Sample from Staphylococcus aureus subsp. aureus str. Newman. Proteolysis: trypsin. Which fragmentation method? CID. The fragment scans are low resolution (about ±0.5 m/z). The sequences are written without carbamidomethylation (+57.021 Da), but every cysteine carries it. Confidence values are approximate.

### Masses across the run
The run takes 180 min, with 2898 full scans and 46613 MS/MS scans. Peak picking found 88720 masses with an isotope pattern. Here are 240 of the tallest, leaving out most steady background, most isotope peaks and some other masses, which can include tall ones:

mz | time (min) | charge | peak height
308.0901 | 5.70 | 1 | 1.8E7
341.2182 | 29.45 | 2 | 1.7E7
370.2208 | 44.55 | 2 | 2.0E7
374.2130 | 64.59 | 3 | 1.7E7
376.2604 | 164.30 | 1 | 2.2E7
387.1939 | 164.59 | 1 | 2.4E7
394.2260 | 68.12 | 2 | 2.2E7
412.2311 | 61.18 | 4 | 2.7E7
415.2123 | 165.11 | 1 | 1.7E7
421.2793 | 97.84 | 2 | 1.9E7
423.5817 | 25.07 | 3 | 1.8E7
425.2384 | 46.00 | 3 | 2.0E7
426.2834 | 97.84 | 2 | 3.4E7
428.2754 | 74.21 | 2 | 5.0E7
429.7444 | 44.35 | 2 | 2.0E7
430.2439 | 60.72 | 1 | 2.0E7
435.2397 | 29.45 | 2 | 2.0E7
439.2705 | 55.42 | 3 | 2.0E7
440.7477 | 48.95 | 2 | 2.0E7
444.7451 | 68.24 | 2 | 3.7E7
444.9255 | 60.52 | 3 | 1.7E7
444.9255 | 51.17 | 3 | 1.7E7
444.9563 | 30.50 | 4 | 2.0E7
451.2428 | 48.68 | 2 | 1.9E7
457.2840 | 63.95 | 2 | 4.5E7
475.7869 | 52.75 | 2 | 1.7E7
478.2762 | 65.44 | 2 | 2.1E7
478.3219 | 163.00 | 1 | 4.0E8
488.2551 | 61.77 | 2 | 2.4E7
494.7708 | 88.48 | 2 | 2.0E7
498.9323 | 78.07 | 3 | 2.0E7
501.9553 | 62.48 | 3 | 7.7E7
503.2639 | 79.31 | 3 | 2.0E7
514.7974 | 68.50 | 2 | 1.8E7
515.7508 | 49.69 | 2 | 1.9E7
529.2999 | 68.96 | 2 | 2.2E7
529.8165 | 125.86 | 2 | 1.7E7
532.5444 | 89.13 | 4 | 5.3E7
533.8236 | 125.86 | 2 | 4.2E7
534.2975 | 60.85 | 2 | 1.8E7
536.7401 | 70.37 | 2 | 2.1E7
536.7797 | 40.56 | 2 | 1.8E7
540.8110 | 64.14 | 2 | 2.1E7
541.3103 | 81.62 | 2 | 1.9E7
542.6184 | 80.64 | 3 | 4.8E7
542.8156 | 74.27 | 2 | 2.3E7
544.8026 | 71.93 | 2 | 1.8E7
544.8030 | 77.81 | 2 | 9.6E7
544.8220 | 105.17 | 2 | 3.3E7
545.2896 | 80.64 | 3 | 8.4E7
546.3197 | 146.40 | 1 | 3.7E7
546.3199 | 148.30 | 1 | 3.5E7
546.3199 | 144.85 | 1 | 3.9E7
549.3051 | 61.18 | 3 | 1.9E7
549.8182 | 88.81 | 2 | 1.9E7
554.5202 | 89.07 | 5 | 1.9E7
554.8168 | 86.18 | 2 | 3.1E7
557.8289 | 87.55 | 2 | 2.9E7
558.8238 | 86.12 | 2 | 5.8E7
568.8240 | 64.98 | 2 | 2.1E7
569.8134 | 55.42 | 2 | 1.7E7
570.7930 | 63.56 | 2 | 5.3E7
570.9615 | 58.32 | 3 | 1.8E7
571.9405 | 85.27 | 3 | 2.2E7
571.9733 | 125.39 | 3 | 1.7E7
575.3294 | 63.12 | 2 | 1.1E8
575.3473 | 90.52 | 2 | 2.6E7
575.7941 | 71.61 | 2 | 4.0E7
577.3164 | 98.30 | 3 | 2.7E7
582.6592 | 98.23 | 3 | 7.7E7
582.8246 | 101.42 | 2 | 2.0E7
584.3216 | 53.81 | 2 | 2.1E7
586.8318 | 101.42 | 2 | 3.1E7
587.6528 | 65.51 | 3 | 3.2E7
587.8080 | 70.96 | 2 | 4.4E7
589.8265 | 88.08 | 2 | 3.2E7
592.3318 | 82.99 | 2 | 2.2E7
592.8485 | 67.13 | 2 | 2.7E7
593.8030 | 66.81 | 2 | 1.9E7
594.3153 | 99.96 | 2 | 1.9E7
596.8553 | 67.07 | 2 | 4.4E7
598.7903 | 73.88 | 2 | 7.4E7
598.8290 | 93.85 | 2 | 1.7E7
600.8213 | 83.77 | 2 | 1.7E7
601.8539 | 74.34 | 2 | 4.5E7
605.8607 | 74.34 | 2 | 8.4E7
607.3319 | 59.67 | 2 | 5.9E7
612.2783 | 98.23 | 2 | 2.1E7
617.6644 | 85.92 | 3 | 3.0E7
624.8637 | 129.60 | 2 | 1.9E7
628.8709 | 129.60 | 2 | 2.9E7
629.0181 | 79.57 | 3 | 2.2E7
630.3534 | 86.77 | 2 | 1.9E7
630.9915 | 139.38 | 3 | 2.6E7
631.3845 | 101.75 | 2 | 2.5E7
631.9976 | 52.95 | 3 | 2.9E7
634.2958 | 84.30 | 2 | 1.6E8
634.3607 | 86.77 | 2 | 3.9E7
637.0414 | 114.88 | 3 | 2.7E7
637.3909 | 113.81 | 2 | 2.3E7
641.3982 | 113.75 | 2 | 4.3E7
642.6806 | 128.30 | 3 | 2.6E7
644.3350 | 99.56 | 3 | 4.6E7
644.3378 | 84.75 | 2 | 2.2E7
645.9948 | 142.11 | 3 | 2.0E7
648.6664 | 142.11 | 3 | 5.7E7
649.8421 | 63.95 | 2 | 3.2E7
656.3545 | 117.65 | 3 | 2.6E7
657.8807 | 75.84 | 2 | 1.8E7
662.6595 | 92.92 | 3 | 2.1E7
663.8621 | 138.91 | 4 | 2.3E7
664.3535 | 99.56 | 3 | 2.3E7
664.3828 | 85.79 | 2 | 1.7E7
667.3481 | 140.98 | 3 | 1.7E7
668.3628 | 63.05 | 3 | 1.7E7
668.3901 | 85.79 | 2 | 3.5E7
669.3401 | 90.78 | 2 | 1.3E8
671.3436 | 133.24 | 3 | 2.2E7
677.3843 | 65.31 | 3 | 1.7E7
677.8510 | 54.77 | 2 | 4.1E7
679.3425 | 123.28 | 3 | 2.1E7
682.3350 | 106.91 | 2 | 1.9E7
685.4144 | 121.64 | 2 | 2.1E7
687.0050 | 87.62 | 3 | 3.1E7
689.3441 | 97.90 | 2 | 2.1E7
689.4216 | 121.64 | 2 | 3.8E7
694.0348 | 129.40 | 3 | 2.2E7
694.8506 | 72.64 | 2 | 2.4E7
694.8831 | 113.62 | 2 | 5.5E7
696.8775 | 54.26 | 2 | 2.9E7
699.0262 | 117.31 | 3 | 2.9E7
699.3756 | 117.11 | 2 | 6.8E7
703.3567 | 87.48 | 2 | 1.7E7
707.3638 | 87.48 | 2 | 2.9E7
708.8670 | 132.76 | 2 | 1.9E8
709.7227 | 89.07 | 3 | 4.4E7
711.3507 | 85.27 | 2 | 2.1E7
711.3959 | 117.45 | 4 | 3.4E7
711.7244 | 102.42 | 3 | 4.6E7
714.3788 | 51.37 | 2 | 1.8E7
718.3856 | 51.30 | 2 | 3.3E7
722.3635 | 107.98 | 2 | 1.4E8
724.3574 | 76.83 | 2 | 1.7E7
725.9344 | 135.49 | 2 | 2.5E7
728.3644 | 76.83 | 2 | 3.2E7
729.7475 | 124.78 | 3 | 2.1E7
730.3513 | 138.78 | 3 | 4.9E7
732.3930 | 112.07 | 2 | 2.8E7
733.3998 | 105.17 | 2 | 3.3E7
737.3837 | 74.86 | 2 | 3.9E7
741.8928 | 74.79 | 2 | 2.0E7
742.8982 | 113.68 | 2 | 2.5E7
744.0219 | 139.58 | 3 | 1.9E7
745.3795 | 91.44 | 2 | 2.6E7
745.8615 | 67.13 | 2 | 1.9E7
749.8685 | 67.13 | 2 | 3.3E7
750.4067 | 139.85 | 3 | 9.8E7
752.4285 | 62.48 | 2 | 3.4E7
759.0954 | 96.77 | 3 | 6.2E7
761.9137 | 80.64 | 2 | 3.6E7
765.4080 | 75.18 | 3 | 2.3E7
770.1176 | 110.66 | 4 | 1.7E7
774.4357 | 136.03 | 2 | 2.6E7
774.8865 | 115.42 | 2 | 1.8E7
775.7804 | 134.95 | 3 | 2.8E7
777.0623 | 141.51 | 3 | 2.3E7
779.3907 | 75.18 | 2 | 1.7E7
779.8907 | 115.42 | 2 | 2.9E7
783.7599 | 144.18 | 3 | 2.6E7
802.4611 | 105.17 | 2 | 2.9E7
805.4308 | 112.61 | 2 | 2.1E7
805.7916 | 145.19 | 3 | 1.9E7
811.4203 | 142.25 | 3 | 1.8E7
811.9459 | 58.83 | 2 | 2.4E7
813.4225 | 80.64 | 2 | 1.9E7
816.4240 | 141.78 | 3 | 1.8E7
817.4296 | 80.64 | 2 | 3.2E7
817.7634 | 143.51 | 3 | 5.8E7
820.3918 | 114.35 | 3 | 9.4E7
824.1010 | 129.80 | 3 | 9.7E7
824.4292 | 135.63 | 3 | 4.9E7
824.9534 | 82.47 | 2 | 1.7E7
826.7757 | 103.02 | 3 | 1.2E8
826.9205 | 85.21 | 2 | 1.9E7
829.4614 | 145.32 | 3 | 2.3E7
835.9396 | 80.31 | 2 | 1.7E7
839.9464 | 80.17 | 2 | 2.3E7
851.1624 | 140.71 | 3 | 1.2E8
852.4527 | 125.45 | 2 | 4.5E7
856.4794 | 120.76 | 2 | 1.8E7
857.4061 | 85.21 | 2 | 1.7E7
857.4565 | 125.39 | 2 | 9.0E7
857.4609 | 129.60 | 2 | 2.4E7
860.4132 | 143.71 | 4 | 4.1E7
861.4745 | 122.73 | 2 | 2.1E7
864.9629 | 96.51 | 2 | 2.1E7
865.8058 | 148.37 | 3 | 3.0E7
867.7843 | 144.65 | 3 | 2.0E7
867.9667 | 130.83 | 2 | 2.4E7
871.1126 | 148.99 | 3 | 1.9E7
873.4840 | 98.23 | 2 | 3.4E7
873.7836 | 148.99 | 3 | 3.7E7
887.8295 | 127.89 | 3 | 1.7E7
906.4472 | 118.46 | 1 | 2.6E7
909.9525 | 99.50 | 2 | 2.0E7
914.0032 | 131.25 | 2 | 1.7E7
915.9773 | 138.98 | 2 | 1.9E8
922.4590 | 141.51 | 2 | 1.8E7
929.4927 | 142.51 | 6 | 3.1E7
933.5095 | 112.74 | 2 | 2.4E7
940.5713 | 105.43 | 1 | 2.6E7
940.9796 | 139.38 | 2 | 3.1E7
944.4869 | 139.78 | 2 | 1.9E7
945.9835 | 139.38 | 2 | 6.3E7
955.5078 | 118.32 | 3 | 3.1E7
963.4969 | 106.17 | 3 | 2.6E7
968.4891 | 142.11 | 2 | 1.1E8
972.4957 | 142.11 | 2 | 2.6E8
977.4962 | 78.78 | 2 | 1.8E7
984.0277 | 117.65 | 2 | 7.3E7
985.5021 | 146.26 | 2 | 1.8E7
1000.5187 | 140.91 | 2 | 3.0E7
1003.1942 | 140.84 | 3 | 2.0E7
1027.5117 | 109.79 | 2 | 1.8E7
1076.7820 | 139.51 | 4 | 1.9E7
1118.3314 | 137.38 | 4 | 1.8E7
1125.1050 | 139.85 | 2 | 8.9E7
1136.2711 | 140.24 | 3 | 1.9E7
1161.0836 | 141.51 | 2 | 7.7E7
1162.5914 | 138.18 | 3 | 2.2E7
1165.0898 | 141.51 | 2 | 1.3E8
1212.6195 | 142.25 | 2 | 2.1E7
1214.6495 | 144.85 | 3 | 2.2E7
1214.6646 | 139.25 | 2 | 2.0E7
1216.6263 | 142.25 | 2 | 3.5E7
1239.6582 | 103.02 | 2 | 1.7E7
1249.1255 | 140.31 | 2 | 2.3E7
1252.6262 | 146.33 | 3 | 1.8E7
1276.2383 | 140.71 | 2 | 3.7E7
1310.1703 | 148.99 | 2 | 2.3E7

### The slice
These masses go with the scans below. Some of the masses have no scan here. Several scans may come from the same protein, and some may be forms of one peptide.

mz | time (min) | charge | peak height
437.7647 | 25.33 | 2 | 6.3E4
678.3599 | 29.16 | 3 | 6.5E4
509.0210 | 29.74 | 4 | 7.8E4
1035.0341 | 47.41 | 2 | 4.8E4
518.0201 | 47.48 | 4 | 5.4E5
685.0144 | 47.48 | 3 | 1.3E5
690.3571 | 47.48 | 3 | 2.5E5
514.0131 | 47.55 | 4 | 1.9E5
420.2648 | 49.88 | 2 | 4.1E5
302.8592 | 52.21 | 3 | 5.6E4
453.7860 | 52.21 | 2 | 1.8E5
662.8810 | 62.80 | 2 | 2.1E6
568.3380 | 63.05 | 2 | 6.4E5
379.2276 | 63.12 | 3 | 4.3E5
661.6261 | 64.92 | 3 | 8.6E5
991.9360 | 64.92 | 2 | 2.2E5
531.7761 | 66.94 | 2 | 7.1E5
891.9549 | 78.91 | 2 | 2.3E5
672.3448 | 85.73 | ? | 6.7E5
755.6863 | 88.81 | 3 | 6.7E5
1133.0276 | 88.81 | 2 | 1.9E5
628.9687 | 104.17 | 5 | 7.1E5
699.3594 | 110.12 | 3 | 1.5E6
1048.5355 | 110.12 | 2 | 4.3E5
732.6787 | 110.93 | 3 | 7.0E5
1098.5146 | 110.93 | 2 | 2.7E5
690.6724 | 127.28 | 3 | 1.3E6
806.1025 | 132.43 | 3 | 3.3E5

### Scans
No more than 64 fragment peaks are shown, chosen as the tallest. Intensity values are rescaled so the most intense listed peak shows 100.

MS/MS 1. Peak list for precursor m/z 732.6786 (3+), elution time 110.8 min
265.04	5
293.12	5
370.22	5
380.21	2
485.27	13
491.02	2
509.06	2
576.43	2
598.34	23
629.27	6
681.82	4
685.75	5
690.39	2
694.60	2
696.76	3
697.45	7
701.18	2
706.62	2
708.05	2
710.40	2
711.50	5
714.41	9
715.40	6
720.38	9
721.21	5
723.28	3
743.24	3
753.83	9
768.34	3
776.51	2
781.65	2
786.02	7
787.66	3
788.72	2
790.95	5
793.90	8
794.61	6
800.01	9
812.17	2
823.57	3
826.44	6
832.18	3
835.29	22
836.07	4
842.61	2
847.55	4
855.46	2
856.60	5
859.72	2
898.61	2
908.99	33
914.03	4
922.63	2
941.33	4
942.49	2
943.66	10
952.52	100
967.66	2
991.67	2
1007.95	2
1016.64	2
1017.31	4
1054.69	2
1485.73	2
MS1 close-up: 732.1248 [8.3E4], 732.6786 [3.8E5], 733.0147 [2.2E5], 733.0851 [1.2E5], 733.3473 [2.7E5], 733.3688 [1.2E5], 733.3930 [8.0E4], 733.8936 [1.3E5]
Best hit: YESFYNSDK(+8.01)LDDILDQGR(+10.01)
Estimated probability: 0.99
Could also be: none close
Protein: Tryptophan--tRNA ligase (trpS, P67592)
Fragment matches: 370.22: y3, 485.27: y4, 598.34: y5, 711.50: y6, 826.44: y7, 941.33: y8, 1054.69: y9, 753.83: y13++, 835.29: y14++, 908.99: y15++, 952.52: y16++, 293.12: b2, 380.21: b3, 690.39: b5, 685.75: b11++, 1485.73: b12, 743.24: b12++, 800.01: b13++, 856.60: b14++, 914.03: b15++, 943.66: y16-H2O++, 1007.95: y17-H2O++, 790.95: b13-H2O++, 847.55: b14-H2O++, 265.04: a2, 942.49: y8 iso1

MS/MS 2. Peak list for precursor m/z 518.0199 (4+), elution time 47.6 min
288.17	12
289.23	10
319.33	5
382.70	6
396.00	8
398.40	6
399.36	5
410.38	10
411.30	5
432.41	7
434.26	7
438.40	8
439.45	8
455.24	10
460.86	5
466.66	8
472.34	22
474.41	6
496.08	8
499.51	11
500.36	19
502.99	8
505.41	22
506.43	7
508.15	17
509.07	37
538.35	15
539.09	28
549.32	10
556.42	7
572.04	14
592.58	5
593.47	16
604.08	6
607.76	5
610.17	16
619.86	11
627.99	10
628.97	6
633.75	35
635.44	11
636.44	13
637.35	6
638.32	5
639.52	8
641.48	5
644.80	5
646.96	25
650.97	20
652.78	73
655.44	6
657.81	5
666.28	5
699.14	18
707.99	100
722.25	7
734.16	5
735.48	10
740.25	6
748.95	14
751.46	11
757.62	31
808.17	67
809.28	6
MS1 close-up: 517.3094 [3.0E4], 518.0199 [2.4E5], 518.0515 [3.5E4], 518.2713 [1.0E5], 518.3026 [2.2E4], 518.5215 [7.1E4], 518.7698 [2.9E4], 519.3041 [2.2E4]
Best hit: LGANVTVNDGK(+8.01)DLSQDAHAK(+8.01)
Estimated probability: 0.99
Could also be: none close
Protein: UDP-N-acetylmuramoylalanine--D-glutamate ligase (murD, A6QG83)
Fragment matches: 434.26: y4, 549.32: y5, 593.47: y11++, 650.97: y12++, 707.99: y13++, 757.62: y14++, 505.41: y14+++, 808.17: y15++, 633.75: y18+++, 652.78: y19+++, 455.24: b5, 655.44: b7, 538.35: b6-H2O, 751.46: b8-H2O

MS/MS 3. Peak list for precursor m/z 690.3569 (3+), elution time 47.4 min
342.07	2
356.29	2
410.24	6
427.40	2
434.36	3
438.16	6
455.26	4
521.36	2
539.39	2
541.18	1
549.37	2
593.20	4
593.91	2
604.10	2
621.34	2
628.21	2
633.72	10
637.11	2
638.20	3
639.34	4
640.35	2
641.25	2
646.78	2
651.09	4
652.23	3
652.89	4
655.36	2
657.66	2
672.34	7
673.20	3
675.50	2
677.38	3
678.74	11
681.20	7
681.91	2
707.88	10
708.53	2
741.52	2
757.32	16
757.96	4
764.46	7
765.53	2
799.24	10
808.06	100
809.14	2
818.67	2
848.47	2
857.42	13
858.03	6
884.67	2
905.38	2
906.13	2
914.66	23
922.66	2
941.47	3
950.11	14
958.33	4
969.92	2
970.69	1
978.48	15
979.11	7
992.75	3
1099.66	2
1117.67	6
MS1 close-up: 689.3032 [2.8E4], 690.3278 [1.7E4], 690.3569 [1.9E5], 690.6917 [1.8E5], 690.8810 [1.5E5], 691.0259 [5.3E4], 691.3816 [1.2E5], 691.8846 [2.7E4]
Same neutral mass as scan 2, at another charge and at about the same time. Shared peaks include scan 2's b5, b7, y12++, y13++, y14++, y15++ and y18+++.
Best hit: LGANVTVNDGK(+8.01)DLSQDAHAK(+8.01)
Estimated probability: 0.99
Could also be: none close
Protein: UDP-N-acetylmuramoylalanine--D-glutamate ligase (murD, A6QG83)
Fragment matches: 677.38: y6, 764.46: y7, 651.09: y12++, 707.88: y13++, 757.32: y14++, 808.06: y15++, 857.42: y16++, 914.66: y17++, 950.11: y18++, 633.72: y18+++, 978.48: y19++, 356.29: b4, 455.26: b5, 655.36: b7, 941.47: b10, 799.24: y15-H2O++ or y15-NH3++, 765.53: y7 iso1

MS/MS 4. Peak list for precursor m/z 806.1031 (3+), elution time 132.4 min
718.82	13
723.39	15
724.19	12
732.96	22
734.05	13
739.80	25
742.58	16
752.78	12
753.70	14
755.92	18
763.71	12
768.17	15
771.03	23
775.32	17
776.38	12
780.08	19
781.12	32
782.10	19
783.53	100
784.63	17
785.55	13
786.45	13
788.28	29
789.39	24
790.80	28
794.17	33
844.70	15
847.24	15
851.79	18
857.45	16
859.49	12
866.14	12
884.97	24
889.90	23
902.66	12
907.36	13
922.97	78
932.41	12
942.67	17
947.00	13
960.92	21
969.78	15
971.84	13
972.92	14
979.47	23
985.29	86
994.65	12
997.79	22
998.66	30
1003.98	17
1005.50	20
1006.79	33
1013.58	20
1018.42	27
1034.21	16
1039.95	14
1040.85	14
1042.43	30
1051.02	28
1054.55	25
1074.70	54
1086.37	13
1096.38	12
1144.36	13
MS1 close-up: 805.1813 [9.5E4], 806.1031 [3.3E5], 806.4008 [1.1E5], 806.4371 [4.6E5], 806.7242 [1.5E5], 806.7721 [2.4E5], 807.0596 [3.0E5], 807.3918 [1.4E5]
Best hit: TTIAQNFVSTVIQTEPSTSLIR(+10.01)
Estimated probability: 0.30
Could also be: none close
Protein: Methionine import ATP-binding protein MetN 1 (metN1, Q99WE1), if the peptide is right
Fragment matches: 783.53: y7, 1013.58: y9, 866.14: b16++, 1051.02: y19++ or b20-H2O++, 784.63: y7 iso1

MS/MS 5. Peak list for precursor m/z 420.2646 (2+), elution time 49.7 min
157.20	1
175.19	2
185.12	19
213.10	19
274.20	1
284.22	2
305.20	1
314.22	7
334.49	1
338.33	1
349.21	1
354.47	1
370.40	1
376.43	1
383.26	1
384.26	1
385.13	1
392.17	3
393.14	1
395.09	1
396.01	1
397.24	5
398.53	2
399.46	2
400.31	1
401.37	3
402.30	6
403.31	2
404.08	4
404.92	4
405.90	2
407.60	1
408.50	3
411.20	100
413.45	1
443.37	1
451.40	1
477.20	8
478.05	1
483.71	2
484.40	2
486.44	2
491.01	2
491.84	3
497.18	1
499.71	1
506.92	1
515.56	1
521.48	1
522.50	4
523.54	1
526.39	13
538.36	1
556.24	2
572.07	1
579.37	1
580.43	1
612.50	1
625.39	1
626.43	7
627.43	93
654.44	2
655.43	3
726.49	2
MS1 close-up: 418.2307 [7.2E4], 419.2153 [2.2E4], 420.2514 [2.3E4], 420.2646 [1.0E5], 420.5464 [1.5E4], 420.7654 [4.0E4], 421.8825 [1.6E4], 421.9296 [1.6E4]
Best hit: LVTEIVR(+10.01)
Estimated probability: 0.99
Could also be: none close
Protein: Glutamyl-aminopeptidase (NWMN_2354, A0A0H3KEZ7)
Fragment matches: 185.12: y1, 397.24: y3, 526.39: y4, 627.43: y5, 213.10: b2, 314.22: b3, 655.43: b6, 411.20: precursor-H2O++

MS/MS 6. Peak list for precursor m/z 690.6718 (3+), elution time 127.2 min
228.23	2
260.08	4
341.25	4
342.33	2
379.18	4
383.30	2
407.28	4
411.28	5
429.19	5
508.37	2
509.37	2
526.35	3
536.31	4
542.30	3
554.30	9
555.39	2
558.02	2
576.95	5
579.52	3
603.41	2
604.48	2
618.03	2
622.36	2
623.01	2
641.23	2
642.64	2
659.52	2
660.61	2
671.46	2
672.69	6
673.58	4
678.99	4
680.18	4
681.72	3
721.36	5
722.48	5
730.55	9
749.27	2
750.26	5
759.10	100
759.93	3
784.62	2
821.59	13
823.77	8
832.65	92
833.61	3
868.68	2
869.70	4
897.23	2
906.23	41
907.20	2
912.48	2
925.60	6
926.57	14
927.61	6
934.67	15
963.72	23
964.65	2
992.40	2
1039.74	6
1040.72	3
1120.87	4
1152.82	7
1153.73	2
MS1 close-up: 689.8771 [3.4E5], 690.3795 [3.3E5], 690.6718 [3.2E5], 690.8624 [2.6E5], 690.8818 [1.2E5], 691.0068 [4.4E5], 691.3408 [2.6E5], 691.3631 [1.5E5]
Best hit: SGDFFGTDEFDK(+8.01)ITFVTK(+8.01)
Estimated probability: 0.99
Could also be: none close
Protein: a variant or close relative of UPF0312 protein SAV2687 (SAV2687, Q99QV4)
Fragment matches: 558.02: y9++, 622.36: y10++, 730.55: y12++, 759.10: y13++, 832.65: y14++, 906.23: y15++, 963.72: y16++, 260.08: b3, 407.28: b4, 554.30: b5, 536.31: b5-H2O, 555.39: b5 iso1

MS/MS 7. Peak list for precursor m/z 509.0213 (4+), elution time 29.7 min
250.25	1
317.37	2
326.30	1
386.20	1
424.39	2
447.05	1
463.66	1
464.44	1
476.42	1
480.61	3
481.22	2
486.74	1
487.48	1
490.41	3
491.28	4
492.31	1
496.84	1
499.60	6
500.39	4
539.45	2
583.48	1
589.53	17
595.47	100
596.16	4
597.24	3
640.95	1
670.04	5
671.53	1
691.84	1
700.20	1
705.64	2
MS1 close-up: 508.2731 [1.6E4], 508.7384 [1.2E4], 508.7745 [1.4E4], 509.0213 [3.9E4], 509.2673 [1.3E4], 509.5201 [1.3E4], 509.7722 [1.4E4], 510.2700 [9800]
Best hit: IK(+8.01)PNEHTQAIIEQHGGSR(+10.01)
Estimated probability: 0.80
Could also be: none close
Protein: tRNA uridine 5-carboxymethylaminomethyl modification enzyme MnmG (mnmG, A6QKK1), if the peptide is right
Fragment matches: 595.47: y16+++, 589.53: y16-H2O+++

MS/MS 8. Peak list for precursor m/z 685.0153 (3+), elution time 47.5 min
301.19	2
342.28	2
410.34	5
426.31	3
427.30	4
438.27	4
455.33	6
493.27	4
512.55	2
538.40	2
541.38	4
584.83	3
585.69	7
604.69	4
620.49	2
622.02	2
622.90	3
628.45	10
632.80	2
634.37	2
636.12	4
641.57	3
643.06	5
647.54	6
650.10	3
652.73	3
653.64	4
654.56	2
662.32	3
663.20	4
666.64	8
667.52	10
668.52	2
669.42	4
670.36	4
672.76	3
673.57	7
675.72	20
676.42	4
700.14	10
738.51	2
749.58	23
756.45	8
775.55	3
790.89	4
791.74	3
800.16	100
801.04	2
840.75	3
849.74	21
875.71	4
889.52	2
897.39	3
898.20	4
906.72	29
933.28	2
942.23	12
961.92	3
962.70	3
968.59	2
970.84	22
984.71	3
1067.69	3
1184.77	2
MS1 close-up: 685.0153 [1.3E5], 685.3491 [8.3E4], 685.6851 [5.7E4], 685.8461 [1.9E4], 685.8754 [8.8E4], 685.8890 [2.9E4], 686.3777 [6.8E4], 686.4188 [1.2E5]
Against scan 3, this peptide measures about 16.02 Da lighter. Shared peaks include scan 3's b5. Moved by the same mass, divided by the ion's charge: that scan's y12++ to 643.06, y13++ to 700.14, y14++ to 749.58, y15++ to 800.16, y17++ to 906.72.
Best hit: LGANVTVNDGKDLSQDAHAK
Estimated probability: 0.99
Could also be: none close
Protein: UDP-N-acetylmuramoylalanine--D-glutamate ligase (murD, A6QG83)
Fragment matches: 426.31: y4, 541.38: y5, 669.42: y6, 756.45: y7, 643.06: y12++, 700.14: y13++, 749.58: y14++, 800.16: y15++, 906.72: y17++, 942.23: y18++, 628.45: y18+++, 970.84: y19++, 455.33: b5, 1184.77: b12, 438.27: b5-NH3, 849.74: y16++ or b17++

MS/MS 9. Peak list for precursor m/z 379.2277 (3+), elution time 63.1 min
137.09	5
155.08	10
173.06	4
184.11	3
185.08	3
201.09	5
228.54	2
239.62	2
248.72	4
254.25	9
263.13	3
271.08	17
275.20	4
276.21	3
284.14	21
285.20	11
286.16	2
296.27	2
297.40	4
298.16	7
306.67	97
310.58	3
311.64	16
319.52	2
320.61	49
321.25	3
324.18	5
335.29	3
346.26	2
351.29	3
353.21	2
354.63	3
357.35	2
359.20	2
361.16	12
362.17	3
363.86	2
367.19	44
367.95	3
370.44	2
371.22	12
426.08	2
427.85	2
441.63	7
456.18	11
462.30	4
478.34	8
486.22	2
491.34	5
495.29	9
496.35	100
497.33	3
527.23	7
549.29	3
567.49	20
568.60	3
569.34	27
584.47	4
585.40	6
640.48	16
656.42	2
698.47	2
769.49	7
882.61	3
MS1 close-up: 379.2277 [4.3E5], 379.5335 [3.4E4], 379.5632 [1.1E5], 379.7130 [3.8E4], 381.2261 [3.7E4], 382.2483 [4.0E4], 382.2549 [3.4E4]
Best hit: FK(+8.01)GDLAEIVK(+8.01)
Estimated probability: 0.99
Could also be: none close
Protein: Tryptophan--tRNA ligase (trpS, P67592)
Fragment matches: 155.08: y1, 254.25: y2, 367.19: y3, 496.35: y4, 567.49: y5, 495.29: y9++, 456.18: b4, 569.34: b5, 640.48: b6, 320.61: b6++, 769.49: b7, 882.61: b8, 491.34: b9++, 478.34: y4-H2O, 311.64: b6-H2O++, 284.14: b2 or y5++, 497.33: y4 iso1, 568.60: y5 iso1

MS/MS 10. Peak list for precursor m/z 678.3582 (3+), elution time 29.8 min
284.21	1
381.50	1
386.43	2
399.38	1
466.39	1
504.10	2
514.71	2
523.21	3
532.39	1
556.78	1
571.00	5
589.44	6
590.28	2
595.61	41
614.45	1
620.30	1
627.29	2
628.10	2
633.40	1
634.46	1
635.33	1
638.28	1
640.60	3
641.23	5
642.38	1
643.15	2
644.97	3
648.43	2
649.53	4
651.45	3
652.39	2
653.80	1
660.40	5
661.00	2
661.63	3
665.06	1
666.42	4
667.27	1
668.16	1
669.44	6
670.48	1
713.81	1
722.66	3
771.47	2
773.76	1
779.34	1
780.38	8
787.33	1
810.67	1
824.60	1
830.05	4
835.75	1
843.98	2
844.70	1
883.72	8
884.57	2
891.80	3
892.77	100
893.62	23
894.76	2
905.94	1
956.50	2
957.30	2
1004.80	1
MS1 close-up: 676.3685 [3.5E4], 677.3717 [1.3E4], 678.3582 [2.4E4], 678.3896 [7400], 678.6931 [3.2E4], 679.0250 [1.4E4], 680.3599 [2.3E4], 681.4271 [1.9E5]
Best hit: IK(+8.01)PNEHTQAIIEQHGGSR(+10.01)
Estimated probability: 0.99
Could also be: none close
Protein: tRNA uridine 5-carboxymethylaminomethyl modification enzyme MnmG (mnmG, A6QKK1)
Fragment matches: 523.21: y5, 651.45: y6, 780.38: y7, 722.66: y13++, 892.77: y16++, 595.61: y16+++, 571.00: b10++, 644.97: y12-H2O++, 883.72: y16-H2O++

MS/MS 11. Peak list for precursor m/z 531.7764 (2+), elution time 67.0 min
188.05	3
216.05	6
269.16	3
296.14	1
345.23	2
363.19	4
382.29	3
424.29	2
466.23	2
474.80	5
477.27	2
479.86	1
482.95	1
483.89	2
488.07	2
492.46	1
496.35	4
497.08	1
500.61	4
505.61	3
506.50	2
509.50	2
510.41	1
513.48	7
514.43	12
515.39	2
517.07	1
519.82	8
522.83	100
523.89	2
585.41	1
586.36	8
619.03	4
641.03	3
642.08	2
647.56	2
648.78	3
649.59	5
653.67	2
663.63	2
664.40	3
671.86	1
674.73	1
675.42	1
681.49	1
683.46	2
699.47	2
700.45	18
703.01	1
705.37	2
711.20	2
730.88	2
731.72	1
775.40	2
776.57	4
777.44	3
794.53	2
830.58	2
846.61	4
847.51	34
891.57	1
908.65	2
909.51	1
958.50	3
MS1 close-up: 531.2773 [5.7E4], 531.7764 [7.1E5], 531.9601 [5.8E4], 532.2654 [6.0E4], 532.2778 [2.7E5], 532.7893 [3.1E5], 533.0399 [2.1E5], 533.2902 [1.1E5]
Best hit: NTFNGFLNK(+8.01)
Estimated probability: 0.99
Could also be: none close
Protein: MutT/nudix family protein (NWMN_1571, A0A0H3KGZ4)
Fragment matches: 269.16: y2, 382.29: y3, 586.36: y5, 700.45: y6, 847.51: y7, 474.80: y8++, 216.05: b2, 363.19: b3, 794.53: b7, 664.40: b6-NH3, 188.05: a2, 522.83: precursor-H2O++

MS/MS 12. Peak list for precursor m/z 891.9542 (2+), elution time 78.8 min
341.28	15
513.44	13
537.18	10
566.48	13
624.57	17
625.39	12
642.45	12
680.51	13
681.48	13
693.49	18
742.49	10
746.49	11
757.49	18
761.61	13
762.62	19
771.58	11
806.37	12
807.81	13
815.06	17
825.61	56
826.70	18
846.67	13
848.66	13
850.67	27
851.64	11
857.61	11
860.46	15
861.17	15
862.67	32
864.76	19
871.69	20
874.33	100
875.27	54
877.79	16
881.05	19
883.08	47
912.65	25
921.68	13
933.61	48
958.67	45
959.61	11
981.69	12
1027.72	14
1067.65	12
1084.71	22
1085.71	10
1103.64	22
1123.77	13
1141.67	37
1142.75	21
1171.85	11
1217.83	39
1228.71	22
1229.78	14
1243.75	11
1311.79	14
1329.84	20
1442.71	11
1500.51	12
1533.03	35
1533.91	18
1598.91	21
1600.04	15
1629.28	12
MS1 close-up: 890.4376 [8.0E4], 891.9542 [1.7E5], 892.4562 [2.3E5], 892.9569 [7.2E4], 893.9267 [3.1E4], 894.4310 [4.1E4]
Best hit: HLTDVNGIAGYEMQVK(+8.01)
Estimated probability: 0.98
Could also be: none close
Protein: Glutamyl-aminopeptidase (NWMN_2354, A0A0H3KEZ7)
Fragment matches: 513.44: y4, 642.45: y5, 862.67: y7, 933.61: y8, 1103.64: y10, 1217.83: y11, 1533.03: y14, 566.48: b5, 680.51: b6, 850.67: b8, 921.68: b9, 1141.67: b11, 624.57: y5-H2O, 1123.77: b11-H2O, 883.08: precursor-H2O++, 851.64: b8 iso1, 1142.75: b11 iso1, 1533.91: y14 iso1

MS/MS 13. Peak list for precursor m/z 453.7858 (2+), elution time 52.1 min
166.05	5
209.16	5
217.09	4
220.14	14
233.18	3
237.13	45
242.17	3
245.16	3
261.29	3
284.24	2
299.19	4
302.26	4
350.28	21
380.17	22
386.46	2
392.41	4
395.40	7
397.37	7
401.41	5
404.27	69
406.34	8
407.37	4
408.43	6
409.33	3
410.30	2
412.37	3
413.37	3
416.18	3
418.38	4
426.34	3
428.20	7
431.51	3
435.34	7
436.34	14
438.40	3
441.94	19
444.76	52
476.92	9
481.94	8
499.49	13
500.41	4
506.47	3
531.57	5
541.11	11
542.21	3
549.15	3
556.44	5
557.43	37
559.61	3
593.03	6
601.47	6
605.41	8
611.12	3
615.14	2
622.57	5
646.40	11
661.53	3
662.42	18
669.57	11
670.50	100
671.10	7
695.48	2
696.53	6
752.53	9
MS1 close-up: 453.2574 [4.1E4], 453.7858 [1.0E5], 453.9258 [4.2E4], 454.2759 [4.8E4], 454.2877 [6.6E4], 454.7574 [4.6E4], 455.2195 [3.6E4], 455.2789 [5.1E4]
Best hit: VHIGVVFK(+8.01)
Estimated probability: 0.99
Could also be: none close
Protein: MutT/nudix family protein (NWMN_1571, A0A0H3KGZ4)
Fragment matches: 302.26: y2, 401.41: y3, 557.43: y5, 670.50: y6, 404.27: y7++, 237.13: b2, 350.28: b3, 506.47: b5, 605.41: b6, 752.53: b7, 284.24: y2-H2O, 220.14: b2-NH3, 209.16: a2, 444.76: precursor-H2O++

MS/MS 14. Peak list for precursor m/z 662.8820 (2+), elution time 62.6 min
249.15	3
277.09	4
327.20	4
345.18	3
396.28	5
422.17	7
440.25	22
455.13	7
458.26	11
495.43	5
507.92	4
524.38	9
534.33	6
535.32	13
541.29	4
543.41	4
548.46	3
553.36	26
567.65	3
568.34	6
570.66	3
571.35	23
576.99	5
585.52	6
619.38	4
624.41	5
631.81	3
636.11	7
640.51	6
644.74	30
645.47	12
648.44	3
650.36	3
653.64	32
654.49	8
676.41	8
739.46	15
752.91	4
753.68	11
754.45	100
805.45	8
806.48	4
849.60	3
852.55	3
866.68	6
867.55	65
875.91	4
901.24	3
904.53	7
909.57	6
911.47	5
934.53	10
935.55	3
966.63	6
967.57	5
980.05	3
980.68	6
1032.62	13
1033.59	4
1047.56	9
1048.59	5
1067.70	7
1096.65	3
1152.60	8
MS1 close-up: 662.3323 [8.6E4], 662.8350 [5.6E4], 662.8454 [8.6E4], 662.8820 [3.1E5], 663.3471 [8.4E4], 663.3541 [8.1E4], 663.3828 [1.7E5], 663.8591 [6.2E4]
Best hit: ATATIIPSSINTK(+8.01)
Estimated probability: 0.99
Could also be: none close
Protein: UPF0312 protein SAV2687 (SAV2687, Q99QV4)
Fragment matches: 754.45: y7, 867.55: y8, 980.68: y9, 541.29: y10++, 345.18: b4, 458.26: b5, 571.35: b6, 849.60: y8-H2O, 327.20: b4-H2O, 440.25: b5-H2O, 650.36: b7-H2O, 553.36: b6-H2O or y5-NH3, 653.64: precursor-H2O++

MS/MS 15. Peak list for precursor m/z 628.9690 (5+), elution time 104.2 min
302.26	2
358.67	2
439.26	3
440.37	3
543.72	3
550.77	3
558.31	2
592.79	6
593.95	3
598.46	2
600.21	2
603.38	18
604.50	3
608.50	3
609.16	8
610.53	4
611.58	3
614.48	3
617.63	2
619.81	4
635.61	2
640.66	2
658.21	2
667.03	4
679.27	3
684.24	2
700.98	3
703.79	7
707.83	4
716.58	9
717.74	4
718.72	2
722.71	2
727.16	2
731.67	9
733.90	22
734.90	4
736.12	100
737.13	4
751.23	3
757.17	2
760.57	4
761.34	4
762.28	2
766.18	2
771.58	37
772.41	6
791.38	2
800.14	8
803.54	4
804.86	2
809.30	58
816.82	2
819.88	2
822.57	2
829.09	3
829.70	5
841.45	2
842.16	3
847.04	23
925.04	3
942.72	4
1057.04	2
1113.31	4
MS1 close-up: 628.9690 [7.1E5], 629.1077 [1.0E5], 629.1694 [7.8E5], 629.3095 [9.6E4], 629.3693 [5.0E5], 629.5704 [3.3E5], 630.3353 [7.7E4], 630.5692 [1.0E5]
Best hit: not identified

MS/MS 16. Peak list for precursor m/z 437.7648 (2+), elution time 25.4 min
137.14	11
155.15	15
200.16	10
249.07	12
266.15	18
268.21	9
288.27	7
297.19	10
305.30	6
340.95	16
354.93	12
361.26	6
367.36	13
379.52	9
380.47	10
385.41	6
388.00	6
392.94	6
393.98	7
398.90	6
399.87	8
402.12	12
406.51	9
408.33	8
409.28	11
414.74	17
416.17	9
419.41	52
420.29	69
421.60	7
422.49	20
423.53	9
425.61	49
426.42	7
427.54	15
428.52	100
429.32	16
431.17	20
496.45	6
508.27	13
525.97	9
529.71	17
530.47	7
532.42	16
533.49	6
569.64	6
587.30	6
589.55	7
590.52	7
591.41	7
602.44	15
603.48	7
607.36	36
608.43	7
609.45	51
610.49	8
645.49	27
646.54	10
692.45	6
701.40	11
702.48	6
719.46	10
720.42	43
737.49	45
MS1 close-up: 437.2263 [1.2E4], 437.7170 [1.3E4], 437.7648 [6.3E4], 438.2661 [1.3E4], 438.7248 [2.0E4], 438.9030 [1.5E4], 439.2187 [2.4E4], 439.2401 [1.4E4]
Best hit: HQIEVIK(+8.01)
Estimated probability: 0.99
Could also be: none close
Protein: Uncharacterized protein (NWMN_0526, A0A0H3K768)
Fragment matches: 155.15: y1, 268.21: y2, 367.36: y3, 496.45: y4, 609.45: y5, 305.30: y5++, 737.49: y6, 266.15: b2, 508.27: b4, 607.36: b5, 720.42: b6, 137.14: y1-H2O, 591.41: y5-H2O, 719.46: y6-H2O, 249.07: b2-NH3, 361.26: b3-H2O, 692.45: a6, 428.52: precursor-H2O++, 608.43: b5 iso1, 610.49: y5 iso1

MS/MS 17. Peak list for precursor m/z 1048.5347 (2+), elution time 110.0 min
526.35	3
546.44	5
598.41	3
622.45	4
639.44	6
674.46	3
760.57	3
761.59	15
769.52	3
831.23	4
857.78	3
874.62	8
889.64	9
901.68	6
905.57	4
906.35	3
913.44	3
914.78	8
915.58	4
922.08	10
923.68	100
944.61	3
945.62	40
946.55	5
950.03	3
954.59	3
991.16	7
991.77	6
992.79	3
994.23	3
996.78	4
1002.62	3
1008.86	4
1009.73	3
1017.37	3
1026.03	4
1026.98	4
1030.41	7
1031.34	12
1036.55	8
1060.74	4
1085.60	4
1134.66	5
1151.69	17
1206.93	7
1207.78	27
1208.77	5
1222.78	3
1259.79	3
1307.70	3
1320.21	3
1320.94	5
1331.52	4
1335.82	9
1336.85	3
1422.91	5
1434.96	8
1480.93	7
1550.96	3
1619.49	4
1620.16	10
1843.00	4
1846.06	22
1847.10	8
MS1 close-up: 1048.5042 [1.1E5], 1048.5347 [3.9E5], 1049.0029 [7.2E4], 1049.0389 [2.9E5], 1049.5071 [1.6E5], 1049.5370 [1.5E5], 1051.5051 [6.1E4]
Best hit: NK(+8.01)PEGQNIFDALSQYEVK(+8.01)
Estimated probability: 0.99
Could also be: none close
Protein: MutT/nudix family protein (NWMN_1571, A0A0H3KGZ4)
Fragment matches: 546.44: y4, 674.46: y5, 761.59: y6, 874.62: y7, 945.62: y8, 1060.74: y9, 1207.78: y10, 1320.94: y11, 1434.96: y12, 1620.16: y14, 1846.06: y16, 923.68: y16++, 991.77: y17++, 889.64: b8, 1036.55: b9, 1151.69: b10, 1222.78: b11, 1335.82: b12, 1422.91: b13, 1550.96: b14, 1843.00: b16, 922.08: b16++, 1134.66: b10-NH3, 946.55: y8 iso1, 1208.77: y10 iso1, 1336.85: b12 iso1, 1847.10: y16 iso1

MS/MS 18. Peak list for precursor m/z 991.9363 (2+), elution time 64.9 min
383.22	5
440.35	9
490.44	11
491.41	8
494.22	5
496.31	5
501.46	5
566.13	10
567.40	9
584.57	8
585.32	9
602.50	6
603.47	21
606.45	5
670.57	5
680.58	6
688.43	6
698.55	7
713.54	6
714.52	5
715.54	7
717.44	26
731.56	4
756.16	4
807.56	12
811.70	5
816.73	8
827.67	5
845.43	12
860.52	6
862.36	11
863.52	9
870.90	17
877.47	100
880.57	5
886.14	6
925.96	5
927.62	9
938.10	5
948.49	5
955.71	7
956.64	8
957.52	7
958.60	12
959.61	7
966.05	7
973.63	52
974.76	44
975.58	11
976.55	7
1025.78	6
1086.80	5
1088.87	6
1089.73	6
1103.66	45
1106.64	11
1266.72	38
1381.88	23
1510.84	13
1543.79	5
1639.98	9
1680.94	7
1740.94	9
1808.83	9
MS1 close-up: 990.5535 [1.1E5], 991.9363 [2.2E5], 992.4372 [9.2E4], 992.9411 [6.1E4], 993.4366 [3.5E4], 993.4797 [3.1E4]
Best hit: NQTEEDYLICNYHQR
Estimated probability: 0.99
Could also be: none close
Protein: UDP-N-acetylmuramoylalanine--D-glutamate ligase (murD, A6QG83)
Fragment matches: 440.35: y3, 603.47: y4, 877.47: y6, 1103.66: y8, 1266.72: y9, 1381.88: y10, 1510.84: y11, 756.16: y11++, 1639.98: y12, 1740.94: y13, 870.90: y13++, 602.50: b5, 880.57: b7, 1106.64: b9, 1543.79: b12, 1680.94: b13, 1808.83: b14, 860.52: y6-NH3, 973.63: y7-NH3, 1086.80: y8-NH3, 585.32: b5-NH3, 717.44: b6 or y5, 862.36: b7-H2O or y13-H2O++

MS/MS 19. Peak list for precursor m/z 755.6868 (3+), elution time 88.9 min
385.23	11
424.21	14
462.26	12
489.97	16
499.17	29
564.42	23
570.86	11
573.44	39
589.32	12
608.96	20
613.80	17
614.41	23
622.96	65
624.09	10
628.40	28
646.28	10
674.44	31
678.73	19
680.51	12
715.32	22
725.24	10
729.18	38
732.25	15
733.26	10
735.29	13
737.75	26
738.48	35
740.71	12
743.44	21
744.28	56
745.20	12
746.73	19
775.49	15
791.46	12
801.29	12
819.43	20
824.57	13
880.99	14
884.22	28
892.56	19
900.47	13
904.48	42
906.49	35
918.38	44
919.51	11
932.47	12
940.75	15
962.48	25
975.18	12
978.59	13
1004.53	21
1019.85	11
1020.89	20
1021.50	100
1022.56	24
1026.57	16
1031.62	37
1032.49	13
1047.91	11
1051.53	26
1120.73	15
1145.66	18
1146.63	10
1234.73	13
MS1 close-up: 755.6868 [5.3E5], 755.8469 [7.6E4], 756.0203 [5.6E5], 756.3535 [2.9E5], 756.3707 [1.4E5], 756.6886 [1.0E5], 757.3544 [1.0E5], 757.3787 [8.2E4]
Best hit: YMHSNVSVLNVDDYENSIR(+10.01)
Estimated probability: 0.99
Could also be: none close
Protein: Glutamyl-aminopeptidase (NWMN_2354, A0A0H3KEZ7)
Fragment matches: 385.23: y3, 628.40: y5, 791.46: y6, 906.49: y7, 1021.50: y8, 1234.73: y10, 674.44: y11++, 1051.53: y18++, 918.38: b8, 1031.62: b9, 1145.66: b10, 573.44: b10++, 622.96: b11++, 680.51: b12++, 884.22: b15++, 900.47: b8-H2O, 819.43: b7 or b14++, 919.51: b8 iso1, 1022.56: y8 iso1, 1032.49: b9 iso1, 1146.63: b10 iso1

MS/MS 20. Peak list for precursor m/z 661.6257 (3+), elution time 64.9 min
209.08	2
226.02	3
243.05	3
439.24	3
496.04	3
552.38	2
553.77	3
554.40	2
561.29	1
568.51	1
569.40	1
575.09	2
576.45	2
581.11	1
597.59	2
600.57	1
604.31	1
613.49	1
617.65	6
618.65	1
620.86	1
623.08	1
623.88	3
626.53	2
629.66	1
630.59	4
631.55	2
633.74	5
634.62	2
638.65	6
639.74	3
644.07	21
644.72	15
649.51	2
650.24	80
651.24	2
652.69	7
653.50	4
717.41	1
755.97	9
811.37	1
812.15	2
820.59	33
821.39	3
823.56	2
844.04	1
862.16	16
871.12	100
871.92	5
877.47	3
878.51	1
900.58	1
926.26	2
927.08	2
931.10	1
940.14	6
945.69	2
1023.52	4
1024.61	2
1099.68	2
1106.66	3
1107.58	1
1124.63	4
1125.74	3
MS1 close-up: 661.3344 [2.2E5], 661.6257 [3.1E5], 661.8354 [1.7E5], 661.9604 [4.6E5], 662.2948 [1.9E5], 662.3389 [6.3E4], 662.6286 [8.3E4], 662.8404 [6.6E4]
Same neutral mass as scan 18, at another charge and at about the same time. Shared peaks include scan 18's b9, y6, y11++ and y13++.
Best hit: NQTEEDYLICNYHQR
Estimated probability: 0.99
Could also be: none close
Protein: UDP-N-acetylmuramoylalanine--D-glutamate ligase (murD, A6QG83)
Fragment matches: 877.47: y6, 439.24: y6++, 496.04: y7++, 552.38: y8++, 755.97: y11++, 820.59: y12++, 871.12: y13++, 623.88: y14+++, 243.05: b2, 1106.66: b9, 553.77: b9++, 862.16: y13-H2O++, 878.51: y6 iso1, 1107.58: b9 iso1

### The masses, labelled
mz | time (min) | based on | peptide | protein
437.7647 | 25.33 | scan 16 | HQIEVIK(+8.01) | Uncharacterized protein (A0A0H3K768)
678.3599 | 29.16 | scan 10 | IK(+8.01)PNEHTQAIIEQHGGSR(+10.01) | mnmG
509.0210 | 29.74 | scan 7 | IK(+8.01)PNEHTQAIIEQHGGSR(+10.01) (uncertain) | mnmG, if the peptide is right
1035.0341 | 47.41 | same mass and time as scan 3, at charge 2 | LGANVTVNDGK(+8.01)DLSQDAHAK(+8.01) | murD
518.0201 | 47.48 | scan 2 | LGANVTVNDGK(+8.01)DLSQDAHAK(+8.01) | murD
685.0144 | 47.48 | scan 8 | LGANVTVNDGKDLSQDAHAK | murD
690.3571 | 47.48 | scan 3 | LGANVTVNDGK(+8.01)DLSQDAHAK(+8.01) | murD
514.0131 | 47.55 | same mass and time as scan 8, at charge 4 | LGANVTVNDGKDLSQDAHAK | murD
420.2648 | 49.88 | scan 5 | LVTEIVR(+10.01) | Glutamyl-aminopeptidase (A0A0H3KEZ7)
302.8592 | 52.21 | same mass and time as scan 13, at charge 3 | VHIGVVFK(+8.01) | MutT/nudix family protein (A0A0H3KGZ4)
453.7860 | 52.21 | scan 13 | VHIGVVFK(+8.01) | MutT/nudix family protein (A0A0H3KGZ4)
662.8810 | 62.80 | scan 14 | ATATIIPSSINTK(+8.01) | SAV2687
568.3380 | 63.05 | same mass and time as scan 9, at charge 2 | FK(+8.01)GDLAEIVK(+8.01) | trpS
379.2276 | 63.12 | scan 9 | FK(+8.01)GDLAEIVK(+8.01) | trpS
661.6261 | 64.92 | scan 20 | NQTEEDYLICNYHQR | murD
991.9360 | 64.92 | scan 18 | NQTEEDYLICNYHQR | murD
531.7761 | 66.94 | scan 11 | NTFNGFLNK(+8.01) | MutT/nudix family protein (A0A0H3KGZ4)
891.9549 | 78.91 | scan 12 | HLTDVNGIAGYEMQVK(+8.01) | Glutamyl-aminopeptidase (A0A0H3KEZ7)
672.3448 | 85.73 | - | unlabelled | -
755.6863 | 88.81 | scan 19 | YMHSNVSVLNVDDYENSIR(+10.01) | Glutamyl-aminopeptidase (A0A0H3KEZ7)
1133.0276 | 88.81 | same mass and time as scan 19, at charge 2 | YMHSNVSVLNVDDYENSIR(+10.01) | Glutamyl-aminopeptidase (A0A0H3KEZ7)
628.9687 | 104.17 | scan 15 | unlabelled | -
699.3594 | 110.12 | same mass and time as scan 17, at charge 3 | NK(+8.01)PEGQNIFDALSQYEVK(+8.01) | MutT/nudix family protein (A0A0H3KGZ4)
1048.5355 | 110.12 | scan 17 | NK(+8.01)PEGQNIFDALSQYEVK(+8.01) | MutT/nudix family protein (A0A0H3KGZ4)
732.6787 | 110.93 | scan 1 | YESFYNSDK(+8.01)LDDILDQGR(+10.01) | trpS
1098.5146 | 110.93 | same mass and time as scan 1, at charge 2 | YESFYNSDK(+8.01)LDDILDQGR(+10.01) | trpS
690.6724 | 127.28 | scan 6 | SGDFFGTDEFDK(+8.01)ITFVTK(+8.01) | a variant or close relative of SAV2687
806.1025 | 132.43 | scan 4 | TTIAQNFVSTVIQTEPSTSLIR(+10.01) (only a guess) | metN1, if the peptide is right

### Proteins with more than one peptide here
- Scans 1 and 9: 2 peptides of Tryptophan--tRNA ligase (trpS, P67592). These scans cover residues 269-278 and 288-305 of its 329 residues.
- Scans 2, 3, 8, 18 and 20: 2 peptides of UDP-N-acetylmuramoylalanine--D-glutamate ligase (murD, A6QG83). These scans cover residues 31-50 and 212-226 of its 449 residues.
- Scans 5, 12 and 19: 3 peptides of Glutamyl-aminopeptidase (NWMN_2354, A0A0H3KEZ7). These scans cover residues 10-25 and 321-346 of its 358 residues.
- Scans 6 and 14: 2 peptides of UPF0312 protein SAV2687 (SAV2687, Q99QV4) or of its close relatives.
- Scans 11, 13 and 17: 3 peptides of MutT/nudix family protein (NWMN_1571, A0A0H3KGZ4). These scans cover residues 22-48 and 152-159 of its 202 residues.